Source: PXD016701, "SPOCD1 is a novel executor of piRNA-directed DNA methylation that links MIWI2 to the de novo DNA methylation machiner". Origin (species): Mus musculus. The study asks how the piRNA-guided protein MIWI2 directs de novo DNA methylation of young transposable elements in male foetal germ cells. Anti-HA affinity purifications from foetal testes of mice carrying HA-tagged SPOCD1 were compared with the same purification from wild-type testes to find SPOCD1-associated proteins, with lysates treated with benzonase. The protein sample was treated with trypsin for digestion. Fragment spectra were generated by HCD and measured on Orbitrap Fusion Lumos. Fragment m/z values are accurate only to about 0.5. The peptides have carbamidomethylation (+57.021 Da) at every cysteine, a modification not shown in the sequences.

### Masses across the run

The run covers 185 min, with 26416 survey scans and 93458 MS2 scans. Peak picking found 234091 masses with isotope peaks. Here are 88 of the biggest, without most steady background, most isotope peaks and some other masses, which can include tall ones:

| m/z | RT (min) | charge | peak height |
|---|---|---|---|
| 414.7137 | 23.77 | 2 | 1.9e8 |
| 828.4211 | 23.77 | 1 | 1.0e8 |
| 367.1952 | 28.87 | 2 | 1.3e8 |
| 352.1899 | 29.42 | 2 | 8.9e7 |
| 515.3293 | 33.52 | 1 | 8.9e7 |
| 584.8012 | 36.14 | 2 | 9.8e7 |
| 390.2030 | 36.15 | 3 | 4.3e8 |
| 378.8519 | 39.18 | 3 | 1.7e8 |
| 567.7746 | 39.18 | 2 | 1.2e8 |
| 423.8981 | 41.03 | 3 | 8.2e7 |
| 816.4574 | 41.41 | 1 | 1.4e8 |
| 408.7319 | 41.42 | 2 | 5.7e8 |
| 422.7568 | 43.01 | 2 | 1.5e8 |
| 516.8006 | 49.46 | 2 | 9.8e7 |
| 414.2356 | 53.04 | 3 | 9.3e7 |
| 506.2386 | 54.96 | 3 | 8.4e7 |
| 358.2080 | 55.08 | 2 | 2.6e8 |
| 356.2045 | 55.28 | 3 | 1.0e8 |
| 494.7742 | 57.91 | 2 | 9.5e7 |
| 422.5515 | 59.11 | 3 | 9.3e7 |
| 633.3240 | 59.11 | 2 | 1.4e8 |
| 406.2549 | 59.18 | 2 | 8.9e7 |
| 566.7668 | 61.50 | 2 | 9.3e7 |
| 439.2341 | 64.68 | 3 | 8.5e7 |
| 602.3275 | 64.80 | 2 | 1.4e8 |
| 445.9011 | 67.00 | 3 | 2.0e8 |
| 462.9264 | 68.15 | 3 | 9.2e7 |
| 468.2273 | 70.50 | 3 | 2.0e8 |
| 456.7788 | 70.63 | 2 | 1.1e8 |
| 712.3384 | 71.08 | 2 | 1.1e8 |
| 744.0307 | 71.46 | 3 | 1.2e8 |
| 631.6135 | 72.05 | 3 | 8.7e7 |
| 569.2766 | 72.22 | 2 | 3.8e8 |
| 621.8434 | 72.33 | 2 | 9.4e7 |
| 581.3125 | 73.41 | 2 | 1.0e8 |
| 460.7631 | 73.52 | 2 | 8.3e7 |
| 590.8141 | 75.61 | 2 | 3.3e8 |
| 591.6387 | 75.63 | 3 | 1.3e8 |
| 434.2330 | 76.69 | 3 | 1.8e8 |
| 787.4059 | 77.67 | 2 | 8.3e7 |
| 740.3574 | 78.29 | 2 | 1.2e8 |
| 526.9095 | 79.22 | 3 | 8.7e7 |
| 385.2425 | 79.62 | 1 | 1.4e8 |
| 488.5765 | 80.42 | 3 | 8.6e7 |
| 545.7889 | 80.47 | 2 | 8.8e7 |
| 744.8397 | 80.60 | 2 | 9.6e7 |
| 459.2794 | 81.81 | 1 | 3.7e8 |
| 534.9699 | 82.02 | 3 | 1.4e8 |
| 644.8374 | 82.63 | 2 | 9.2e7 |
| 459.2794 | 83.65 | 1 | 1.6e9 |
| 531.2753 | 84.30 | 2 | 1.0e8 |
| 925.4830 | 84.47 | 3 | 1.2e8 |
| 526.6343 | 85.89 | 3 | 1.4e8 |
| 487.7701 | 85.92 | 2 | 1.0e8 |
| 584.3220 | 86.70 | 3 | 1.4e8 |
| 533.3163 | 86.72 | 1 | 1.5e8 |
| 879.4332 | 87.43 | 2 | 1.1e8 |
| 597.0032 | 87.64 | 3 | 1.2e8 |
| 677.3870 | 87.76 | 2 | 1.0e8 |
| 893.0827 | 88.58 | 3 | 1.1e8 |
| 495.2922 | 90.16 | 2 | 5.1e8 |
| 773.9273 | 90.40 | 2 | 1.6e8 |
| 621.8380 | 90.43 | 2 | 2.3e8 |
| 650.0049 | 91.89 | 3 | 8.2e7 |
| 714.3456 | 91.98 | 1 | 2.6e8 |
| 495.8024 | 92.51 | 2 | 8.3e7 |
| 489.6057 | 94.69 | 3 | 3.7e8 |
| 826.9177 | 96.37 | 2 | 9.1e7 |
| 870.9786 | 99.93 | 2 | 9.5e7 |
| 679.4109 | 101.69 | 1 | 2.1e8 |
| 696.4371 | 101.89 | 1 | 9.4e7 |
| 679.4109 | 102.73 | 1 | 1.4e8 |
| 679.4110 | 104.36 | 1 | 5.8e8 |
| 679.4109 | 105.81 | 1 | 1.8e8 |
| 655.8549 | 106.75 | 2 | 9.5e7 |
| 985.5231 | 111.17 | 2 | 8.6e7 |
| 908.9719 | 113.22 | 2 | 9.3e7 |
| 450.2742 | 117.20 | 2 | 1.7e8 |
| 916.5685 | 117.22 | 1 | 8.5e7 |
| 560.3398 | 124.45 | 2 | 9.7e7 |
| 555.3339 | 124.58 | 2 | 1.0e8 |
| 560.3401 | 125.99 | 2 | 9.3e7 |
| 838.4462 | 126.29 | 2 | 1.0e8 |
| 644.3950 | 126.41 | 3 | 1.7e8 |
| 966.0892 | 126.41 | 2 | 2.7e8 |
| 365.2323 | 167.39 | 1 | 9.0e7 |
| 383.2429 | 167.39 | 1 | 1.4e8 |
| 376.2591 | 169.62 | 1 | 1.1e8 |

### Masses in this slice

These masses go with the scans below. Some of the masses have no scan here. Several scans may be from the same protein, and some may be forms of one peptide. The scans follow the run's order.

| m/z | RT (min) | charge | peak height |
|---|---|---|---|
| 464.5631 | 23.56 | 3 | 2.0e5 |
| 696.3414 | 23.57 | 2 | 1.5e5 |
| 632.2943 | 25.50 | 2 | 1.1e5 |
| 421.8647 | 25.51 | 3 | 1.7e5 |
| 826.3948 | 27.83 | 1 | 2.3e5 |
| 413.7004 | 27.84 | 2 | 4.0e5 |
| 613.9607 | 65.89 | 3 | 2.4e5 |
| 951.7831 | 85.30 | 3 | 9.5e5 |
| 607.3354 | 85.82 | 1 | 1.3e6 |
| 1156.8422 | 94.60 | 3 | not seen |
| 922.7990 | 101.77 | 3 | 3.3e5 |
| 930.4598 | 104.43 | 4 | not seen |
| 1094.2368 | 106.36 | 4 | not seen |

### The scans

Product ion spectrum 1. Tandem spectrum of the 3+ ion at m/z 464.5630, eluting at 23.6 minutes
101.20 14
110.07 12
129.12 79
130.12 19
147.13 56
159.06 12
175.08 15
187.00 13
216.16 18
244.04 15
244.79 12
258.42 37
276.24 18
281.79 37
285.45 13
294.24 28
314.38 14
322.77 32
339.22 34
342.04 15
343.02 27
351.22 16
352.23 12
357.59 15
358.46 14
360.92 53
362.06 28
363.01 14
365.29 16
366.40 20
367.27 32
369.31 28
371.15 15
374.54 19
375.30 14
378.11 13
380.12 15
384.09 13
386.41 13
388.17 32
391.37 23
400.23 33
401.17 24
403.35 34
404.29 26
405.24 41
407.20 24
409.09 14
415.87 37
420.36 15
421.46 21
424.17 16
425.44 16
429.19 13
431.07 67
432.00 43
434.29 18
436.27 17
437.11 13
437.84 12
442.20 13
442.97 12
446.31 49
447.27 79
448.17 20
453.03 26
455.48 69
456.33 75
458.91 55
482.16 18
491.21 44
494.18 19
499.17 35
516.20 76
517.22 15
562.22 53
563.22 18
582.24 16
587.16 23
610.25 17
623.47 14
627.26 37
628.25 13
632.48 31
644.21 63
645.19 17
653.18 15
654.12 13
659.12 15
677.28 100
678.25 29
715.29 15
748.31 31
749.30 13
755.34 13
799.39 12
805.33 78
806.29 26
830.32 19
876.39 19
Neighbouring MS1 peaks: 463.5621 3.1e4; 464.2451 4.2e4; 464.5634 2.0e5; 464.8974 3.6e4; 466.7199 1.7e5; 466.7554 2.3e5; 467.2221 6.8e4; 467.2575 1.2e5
Call: KGSDQAGADASKEK
Confidence: high
Source protein: Band 4.1-like protein 2 (Epb41l2, O70318)
Peak annotations: y1 (147.13), y5^2 (281.79), b6^2 (294.24), b7^2 (322.77), y6^2 (339.22), b4 (388.17), y8^2 (403.35), b9^2 or b13^3 (415.87), y4 (491.21), b5-17 (499.17), b5 (516.20), b5+i (517.22), y5 (562.22), y5+i (563.22), b6 (587.16), b13^2 or y13-18^2 (623.47), y13^2 (632.48), b7 (644.21), b7+i (645.19), y6 (677.28), y6+i (678.25), b8 (715.29), y7 (748.31), y7+i (749.30), y8 (805.33), y8+i (806.29), b9 (830.32), y9 (876.39)

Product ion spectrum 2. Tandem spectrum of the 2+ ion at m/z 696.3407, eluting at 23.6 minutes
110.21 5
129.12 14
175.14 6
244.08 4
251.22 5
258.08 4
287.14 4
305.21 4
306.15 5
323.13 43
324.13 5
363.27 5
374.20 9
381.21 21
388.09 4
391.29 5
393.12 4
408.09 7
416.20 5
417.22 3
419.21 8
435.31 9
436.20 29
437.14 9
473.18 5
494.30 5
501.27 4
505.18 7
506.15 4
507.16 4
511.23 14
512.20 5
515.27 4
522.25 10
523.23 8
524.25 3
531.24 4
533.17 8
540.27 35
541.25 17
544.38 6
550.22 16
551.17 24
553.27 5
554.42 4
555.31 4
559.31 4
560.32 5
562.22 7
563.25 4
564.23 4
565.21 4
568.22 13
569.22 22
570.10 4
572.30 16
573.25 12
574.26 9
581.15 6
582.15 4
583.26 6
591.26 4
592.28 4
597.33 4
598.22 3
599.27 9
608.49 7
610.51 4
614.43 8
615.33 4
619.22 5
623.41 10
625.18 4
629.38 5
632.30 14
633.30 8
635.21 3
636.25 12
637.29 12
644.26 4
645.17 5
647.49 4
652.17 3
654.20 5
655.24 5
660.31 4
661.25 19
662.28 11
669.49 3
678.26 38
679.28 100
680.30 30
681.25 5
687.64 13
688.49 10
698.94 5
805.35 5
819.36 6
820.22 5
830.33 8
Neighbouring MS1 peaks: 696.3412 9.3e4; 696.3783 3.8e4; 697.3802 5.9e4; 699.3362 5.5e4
Same neutral mass as scan 1, in a different charge state and at about the same time. Shared peaks include that scan's b4, b7, b7^2, b9, y5, y8 and y13^2.
Call: KGSDQAGADASKEK
Confidence: fairly high
Source protein: Band 4.1-like protein 2 (Epb41l2, O70318)
Peak annotations: y1-18 (129.12), b7^2 (323.13), b4 (388.09), a6 (559.31), y5 (562.22), b6-18 (569.22), b13^2 or y13-18^2 (623.41), y13^2 (632.30), b7 (644.26), precursor-18^2 (687.64), y8 (805.35), b9 (830.33)

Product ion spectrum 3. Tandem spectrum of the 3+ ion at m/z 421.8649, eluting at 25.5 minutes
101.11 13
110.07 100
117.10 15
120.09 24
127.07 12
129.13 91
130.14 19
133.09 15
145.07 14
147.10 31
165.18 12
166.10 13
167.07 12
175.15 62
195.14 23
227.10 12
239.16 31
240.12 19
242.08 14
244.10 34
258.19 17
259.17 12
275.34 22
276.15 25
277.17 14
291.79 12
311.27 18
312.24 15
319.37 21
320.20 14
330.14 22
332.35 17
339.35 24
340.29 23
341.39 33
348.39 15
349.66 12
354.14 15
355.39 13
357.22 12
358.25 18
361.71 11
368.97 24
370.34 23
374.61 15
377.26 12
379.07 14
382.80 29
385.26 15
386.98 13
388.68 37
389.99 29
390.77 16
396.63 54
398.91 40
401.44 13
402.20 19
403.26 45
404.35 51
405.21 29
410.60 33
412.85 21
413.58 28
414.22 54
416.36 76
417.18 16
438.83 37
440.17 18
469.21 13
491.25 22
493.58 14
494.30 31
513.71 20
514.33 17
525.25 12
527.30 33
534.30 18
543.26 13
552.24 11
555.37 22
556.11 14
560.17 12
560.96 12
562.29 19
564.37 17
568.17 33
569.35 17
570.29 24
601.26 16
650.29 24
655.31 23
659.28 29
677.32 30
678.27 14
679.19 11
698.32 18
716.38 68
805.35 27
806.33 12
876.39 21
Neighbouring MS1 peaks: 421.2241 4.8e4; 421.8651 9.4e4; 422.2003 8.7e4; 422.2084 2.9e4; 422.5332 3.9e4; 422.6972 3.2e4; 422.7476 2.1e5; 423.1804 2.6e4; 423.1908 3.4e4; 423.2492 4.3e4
Compared with scan 1, this peptide measures about 128.09 Da lighter. The peaks in common include scan 1's y1, y4, y5, y6, y6^2, y8, y8^2 and y9.
Call: GSDQAGADASKEK
Confidence: high
Source protein: Band 4.1-like protein 2 (Epb41l2, O70318)
Peak annotations: b2-18 (127.07), y1-18 (129.13), b2 (145.07), y1 (147.10), b3-18 (242.08), y2 (276.15), y6^2 (339.35), y8^2 (403.26), y3 (404.35), y9^2 (438.83), y4 (491.25), y5 (562.29), y6 (677.32), y6+i (678.27), y8 (805.35), y8+i (806.33), y9 (876.39)

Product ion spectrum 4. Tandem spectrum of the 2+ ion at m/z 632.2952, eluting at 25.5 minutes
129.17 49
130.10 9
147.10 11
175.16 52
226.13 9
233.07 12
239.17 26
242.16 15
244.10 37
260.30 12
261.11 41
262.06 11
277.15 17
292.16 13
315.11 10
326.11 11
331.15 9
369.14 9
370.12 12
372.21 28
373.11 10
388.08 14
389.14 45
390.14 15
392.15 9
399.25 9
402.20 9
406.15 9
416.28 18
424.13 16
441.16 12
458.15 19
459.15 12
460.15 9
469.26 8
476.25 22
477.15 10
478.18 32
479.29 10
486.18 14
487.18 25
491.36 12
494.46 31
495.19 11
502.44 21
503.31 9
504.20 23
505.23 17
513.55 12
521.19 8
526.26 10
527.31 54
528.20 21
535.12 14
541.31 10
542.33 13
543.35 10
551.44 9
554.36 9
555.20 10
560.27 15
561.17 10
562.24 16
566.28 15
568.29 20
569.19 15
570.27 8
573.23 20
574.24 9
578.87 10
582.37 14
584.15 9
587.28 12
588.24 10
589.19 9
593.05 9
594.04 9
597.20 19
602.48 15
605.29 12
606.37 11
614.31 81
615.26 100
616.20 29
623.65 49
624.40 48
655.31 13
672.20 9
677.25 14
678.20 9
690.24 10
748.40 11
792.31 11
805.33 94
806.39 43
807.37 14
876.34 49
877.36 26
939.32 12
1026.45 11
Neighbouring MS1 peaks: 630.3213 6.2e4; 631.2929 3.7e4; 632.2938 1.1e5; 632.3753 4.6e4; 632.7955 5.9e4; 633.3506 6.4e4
Same neutral mass as scan 3, in a different charge state and at about the same time. Recurring here: scan 3's y1, y4, y5, y6, y8 and y9.
Call: GSDQAGADASKEK
Confidence: high
Source protein: Band 4.1-like protein 2 (Epb41l2, O70318)
Peak annotations: y1-18 (129.17), y1 (147.10), b3-18 (242.16), b4-18 (370.12), b4 (388.08), b5-18 (441.16), y4 (491.36), y5 (562.24), b7 (587.28), precursor-18^2 (623.65), y6 (677.25), y7 (748.40), y8 (805.33), y8+i (806.39), y9 (876.34), y9+i (877.36)

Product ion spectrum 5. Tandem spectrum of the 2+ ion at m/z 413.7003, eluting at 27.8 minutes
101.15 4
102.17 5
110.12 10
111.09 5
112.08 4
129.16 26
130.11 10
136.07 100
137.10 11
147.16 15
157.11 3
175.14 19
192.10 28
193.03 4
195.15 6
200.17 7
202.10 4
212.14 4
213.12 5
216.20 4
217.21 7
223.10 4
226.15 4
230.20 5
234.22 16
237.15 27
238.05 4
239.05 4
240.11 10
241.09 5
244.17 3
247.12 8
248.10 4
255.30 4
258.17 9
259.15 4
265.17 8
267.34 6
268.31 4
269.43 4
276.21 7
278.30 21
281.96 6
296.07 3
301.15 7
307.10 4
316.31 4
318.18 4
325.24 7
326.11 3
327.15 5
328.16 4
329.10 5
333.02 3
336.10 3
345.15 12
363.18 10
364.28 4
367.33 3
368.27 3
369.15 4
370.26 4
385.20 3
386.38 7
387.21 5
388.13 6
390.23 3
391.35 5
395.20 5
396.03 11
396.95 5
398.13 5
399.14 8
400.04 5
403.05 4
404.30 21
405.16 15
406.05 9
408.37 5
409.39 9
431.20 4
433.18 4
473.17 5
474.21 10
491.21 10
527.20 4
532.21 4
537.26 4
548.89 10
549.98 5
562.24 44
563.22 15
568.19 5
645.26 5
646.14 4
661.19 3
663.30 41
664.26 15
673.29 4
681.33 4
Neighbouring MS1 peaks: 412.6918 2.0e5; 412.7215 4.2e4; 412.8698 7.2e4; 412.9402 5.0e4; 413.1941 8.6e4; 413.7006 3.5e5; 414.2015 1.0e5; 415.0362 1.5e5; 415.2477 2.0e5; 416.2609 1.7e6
Call: YTAQESK
Confidence: high
Source protein: Signal peptide, CUB and EGF-like domain-containing protein 1 (Scube1, Q6NZL8)
Peak annotations: y1-18 (129.16), y1 (147.16), y2 (234.22), a2 (237.15), b2-18 (247.12), b2 (265.17), b3-18 (318.18), b3 (336.10), y3-18 (345.15), y3 (363.18), y4-17 (474.21), y4 (491.21), y5 (562.24), y5+i (563.22), y6-18 (645.26), y6 (663.30), y6+i (664.26)

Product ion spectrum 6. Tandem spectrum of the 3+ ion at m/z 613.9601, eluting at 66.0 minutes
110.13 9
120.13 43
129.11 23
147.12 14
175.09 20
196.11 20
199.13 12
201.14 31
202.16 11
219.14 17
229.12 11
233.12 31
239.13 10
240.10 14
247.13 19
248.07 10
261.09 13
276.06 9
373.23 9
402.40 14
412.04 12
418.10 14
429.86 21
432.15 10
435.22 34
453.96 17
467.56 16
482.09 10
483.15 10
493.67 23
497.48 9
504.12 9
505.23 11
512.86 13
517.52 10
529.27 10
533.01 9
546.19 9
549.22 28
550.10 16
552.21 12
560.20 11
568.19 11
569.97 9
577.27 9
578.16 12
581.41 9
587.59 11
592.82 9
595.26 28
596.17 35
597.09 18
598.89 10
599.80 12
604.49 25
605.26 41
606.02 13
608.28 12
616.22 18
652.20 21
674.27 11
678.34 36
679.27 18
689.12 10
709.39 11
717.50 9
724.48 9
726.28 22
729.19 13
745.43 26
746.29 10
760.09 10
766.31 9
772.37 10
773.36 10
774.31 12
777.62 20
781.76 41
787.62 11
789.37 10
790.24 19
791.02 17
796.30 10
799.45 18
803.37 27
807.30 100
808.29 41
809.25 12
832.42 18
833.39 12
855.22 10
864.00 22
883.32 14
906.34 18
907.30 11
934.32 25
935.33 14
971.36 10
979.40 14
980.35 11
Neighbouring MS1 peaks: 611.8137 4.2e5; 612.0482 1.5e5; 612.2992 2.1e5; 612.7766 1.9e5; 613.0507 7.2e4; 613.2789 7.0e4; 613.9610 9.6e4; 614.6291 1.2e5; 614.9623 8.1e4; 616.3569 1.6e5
Call: IFQKDGNMVEENPYR
Confidence: high
Source protein: tRNA (guanine(27)-N(2))-dimethyltransferase (Trmt1l, A2RSY6)
Peak annotations: imm F (120.13), y1 (175.09), a2 (233.12), b2 (261.09), b7^2 (402.40), y3 (435.22), y7^2 (453.96), y4 (549.22), y10^2 (605.26), y5 (678.34), y5+i (679.27), y12^2 (726.28), y6-18 (789.37), b7 (803.37), y6 (807.30), y6+i (808.29), y14^2 (864.00), y7 (906.34), y7+i (907.30)

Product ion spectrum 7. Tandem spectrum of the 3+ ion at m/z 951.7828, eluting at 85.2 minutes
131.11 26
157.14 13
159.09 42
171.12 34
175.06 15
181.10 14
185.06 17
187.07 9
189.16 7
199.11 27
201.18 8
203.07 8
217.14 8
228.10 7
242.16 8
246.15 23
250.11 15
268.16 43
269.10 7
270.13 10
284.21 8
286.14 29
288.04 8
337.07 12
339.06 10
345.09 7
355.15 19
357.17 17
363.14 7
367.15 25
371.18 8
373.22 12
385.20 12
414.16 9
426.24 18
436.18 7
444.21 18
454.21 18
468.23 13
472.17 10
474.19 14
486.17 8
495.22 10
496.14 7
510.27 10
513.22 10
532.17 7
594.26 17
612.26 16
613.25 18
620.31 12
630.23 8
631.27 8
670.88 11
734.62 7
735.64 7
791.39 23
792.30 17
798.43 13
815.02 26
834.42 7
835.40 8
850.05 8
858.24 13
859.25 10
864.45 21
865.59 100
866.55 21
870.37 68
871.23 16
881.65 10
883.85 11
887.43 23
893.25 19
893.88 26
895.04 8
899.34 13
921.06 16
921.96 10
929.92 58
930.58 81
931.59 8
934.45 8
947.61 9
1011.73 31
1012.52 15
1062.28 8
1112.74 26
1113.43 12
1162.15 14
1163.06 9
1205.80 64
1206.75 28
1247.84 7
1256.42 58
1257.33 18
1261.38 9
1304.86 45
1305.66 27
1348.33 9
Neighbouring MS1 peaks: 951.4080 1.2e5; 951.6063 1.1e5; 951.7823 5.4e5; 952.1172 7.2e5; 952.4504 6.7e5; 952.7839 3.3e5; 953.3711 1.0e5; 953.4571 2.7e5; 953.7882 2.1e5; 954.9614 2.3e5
Call: SASPTSVTTYETCQTYERPIAFTSR
Confidence: high
Source protein: Signal peptide, CUB and EGF-like domain-containing protein 1 (Scube1, Q6NZL8)
Peak annotations: a2 (131.11), y1-18 (157.14), b2 (159.09), y1 (175.06), b3-18 (228.10), b3 (246.15), y3-18 (345.09), y3 (363.14), b5-18 (426.24), b5 (444.21), y4 (510.27), b6-18 (513.22), b7-18 (612.26), b12^2 (613.25), y10^2 or y15^3 (620.31), b7 (630.23), y11^2 (670.88), y7 (791.39), y13^2 (815.02), y14^2 (865.59), y22^3 (870.37), y23^3 (899.34), y15^2 (929.92), y8 (947.61), y16^2 (1011.73), y17^2 (1062.28), y18^2 (1112.74), y19^2 (1162.15), y20^2 (1205.80), y21^2 (1256.42), y22^2 (1304.86), y23^2 (1348.33)

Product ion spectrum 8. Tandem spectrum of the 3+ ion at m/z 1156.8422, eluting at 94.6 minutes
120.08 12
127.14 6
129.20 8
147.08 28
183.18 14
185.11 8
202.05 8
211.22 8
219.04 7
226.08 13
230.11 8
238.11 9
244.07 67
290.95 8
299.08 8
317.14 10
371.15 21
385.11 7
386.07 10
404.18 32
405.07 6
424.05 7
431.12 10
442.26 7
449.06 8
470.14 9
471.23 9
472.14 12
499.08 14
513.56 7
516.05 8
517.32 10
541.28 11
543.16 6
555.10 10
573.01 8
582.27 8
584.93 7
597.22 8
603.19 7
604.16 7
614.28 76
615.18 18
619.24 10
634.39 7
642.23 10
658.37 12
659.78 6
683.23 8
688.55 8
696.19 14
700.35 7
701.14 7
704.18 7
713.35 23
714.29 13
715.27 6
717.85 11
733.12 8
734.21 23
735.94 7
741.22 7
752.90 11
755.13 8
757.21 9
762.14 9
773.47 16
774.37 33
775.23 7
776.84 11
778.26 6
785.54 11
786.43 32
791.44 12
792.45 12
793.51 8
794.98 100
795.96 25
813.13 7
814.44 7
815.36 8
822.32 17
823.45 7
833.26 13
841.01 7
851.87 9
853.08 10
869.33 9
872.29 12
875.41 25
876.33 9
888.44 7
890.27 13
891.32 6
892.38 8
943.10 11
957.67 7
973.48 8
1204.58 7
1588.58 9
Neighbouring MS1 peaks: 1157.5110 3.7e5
Call: LAFGTEGDVDSASSLNSDNPGTENSQTCPLCPK
Confidence: fairly high
Source protein: tRNA (guanine(27)-N(2))-dimethyltransferase (Trmt1l, A2RSY6)
Peak annotations: imm F (120.08), y1 (147.08), b2 (185.11), y2-18 (226.08), y2 (244.07), b4-18 (371.15), y3-18 (386.07), y3 (404.18), y3+i (405.07), b5-18 (472.14), y4 (517.32), b12^2 (582.27), y5 (614.28), y5+i (615.18), b6 (619.24), b7-18 or y11-18^2 (658.37), y12^2 (717.85), y6 (774.37), y6+i (775.23), b8 (791.44), y14^2 (794.98), y15^2 (851.87), y7 (875.41), y7+i (876.33), b9 (890.27), b9+i (891.32), y10 (1204.58), y14 (1588.58)

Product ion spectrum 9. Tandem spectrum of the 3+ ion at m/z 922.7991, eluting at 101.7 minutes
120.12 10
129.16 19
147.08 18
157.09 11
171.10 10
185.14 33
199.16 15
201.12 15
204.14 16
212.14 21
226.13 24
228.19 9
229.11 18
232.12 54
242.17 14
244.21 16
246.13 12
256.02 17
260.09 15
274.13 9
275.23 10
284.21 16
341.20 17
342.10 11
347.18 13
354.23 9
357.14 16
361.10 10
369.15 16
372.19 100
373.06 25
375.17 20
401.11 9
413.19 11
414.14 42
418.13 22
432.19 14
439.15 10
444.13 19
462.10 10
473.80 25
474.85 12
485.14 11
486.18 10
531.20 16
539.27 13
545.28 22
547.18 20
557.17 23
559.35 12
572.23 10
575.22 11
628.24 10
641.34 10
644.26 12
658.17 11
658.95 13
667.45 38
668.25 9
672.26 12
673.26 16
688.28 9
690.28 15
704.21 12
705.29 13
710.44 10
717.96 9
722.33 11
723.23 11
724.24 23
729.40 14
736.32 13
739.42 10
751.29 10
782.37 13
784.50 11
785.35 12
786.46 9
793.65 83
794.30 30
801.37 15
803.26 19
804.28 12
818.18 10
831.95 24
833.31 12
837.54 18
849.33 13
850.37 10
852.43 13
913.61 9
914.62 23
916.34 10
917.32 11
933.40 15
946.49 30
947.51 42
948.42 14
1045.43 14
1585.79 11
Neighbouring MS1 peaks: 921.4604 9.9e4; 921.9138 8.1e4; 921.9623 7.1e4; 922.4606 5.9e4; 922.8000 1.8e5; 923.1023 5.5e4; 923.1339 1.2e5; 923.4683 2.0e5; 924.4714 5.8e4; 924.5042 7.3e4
Call: SSNEILKETDTDIQVFPNYSIPQK
Confidence: high
Source protein: tRNA (guanine(27)-N(2))-dimethyltransferase (Trmt1l, A2RSY6)
Peak annotations: imm F (120.12), y1 (147.08), b2-18 (157.09), y2 (275.23), y3-18 (354.23), y3 (372.19), y3+i (373.06), b4-17 (401.11), b4 (418.13), y4 (485.14), b5 (531.20), b10^2 (559.35), y5 (572.23), b6 (644.26), b12^2 (667.45), b15^2 (837.54), y7 (849.33), y16^2 (933.40), y8 (946.49)

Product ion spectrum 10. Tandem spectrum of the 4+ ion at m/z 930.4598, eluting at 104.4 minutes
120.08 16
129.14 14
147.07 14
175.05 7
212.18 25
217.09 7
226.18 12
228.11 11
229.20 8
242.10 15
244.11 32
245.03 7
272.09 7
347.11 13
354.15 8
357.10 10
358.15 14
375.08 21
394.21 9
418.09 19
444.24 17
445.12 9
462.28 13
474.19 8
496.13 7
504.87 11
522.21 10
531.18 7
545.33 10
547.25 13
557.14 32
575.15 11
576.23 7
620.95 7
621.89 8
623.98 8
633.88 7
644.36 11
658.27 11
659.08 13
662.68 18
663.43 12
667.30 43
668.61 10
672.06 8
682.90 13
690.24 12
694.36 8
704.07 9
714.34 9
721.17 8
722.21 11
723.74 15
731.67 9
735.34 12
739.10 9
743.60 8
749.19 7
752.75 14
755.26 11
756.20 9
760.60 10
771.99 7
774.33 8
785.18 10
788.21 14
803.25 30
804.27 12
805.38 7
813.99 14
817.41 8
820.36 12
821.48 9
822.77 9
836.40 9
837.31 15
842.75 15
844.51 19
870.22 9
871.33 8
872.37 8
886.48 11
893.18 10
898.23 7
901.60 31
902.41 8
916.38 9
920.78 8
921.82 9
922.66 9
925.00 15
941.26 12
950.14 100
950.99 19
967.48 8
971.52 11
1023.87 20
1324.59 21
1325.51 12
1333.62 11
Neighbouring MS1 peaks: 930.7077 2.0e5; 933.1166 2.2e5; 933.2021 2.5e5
Compared with scan 9, this peptide measures about 952.43 Da heavier. Shared peaks include scan 9's b4, b5, b6, b12^2 and y1. Shifted by that mass: scan 9's y3 to 1324.59 (y11 here).
Call: SSNEILKETDTDIQVFPNYSIPQKTDSYFNPK
Confidence: high
Source protein: tRNA (guanine(27)-N(2))-dimethyltransferase (Trmt1l, A2RSY6)
Peak annotations: imm F (120.08), y1-18 (129.14), y1 (147.07), b2 (175.05), y2-18 (226.18), y2 (244.11), b3-17 (272.09), y3 (358.15), b4 (418.09), b5 (531.18), y16^3 (633.88), b6 (644.36), b12^2 (667.30), y17^3 (682.90), y6 (755.26), y14^2 (844.51), y7 (870.22), b8 or y15^2 (901.60), y16^2 (950.14), y8 (971.52), y11 (1324.59), y11+i (1325.51), b12 (1333.62)

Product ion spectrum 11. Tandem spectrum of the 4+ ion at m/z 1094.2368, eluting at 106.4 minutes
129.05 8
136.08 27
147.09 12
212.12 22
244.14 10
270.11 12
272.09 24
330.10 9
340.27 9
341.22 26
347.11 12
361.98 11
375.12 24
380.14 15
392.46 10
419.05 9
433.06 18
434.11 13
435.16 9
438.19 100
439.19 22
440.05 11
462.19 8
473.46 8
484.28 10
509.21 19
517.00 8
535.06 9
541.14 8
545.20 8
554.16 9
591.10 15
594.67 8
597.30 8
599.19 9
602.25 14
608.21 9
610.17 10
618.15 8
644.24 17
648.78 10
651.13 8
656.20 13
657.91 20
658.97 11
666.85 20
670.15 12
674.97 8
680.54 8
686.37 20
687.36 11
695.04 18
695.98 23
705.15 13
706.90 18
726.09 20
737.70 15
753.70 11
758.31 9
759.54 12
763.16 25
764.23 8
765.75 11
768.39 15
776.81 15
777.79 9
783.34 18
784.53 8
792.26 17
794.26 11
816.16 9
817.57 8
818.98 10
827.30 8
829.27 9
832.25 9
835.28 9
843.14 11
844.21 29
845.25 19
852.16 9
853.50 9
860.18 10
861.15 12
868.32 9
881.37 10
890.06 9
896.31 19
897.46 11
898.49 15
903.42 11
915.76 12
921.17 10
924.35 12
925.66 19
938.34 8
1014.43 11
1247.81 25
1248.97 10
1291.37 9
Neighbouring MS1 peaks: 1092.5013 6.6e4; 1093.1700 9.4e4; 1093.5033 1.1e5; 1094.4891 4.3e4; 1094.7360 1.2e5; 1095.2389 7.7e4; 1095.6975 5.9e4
Call: NQHCGGELGDYTGYIESPNYPGDYPANAECVWHIAPPPK
Confidence: high
Source protein: Signal peptide, CUB and EGF-like domain-containing protein 1 (Scube1, Q6NZL8)
Peak annotations: y1-18 (129.05), imm Y (136.08), y1 (147.09), y2 (244.14), y3 (341.22), b3 (380.14), y4 (438.19), y4+i (439.19), y5 (509.21), b12^2 (666.85), b14^2 (776.81), a8 (868.32), b8 (896.31), b8+i (897.46)

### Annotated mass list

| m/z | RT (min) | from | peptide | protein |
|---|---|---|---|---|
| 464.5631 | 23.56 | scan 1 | KGSDQAGADASKEK | Epb41l2 |
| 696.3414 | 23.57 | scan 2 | KGSDQAGADASKEK | Epb41l2 |
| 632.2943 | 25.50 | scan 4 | GSDQAGADASKEK | Epb41l2 |
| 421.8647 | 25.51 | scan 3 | GSDQAGADASKEK | Epb41l2 |
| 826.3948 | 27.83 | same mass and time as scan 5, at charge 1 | YTAQESK | Scube1 |
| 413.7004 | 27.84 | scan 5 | YTAQESK | Scube1 |
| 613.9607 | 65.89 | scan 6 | IFQKDGNMVEENPYR | Trmt1l |
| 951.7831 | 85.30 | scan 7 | SASPTSVTTYETCQTYERPIAFTSR | Scube1 |
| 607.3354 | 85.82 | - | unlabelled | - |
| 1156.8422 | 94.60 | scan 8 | LAFGTEGDVDSASSLNSDNPGTENSQTCPLCPK | Trmt1l |
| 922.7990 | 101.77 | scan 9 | SSNEILKETDTDIQVFPNYSIPQK | Trmt1l |
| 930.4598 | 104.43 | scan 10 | SSNEILKETDTDIQVFPNYSIPQKTDSYFNPK | Trmt1l |
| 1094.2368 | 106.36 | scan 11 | NQHCGGELGDYTGYIESPNYPGDYPANAECVWHIAPPPK | Scube1 |

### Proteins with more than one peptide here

- Scans 1, 2, 3 and 4: 2 peptides of Band 4.1-like protein 2 (Epb41l2, O70318). These scans cover residues 13-26 of its 988 residues.
- Scans 5, 7 and 11: 3 peptides of Signal peptide, CUB and EGF-like domain-containing protein 1 (Scube1, Q6NZL8). These scans cover residues 825-863, 890-914 and 989-995 of its 1018 residues.
- Scans 6, 8, 9 and 10: 4 peptides of tRNA (guanine(27)-N(2))-dimethyltransferase (Trmt1l, A2RSY6). These scans cover residues 91-123, 221-252 and 490-504 of its 728 residues.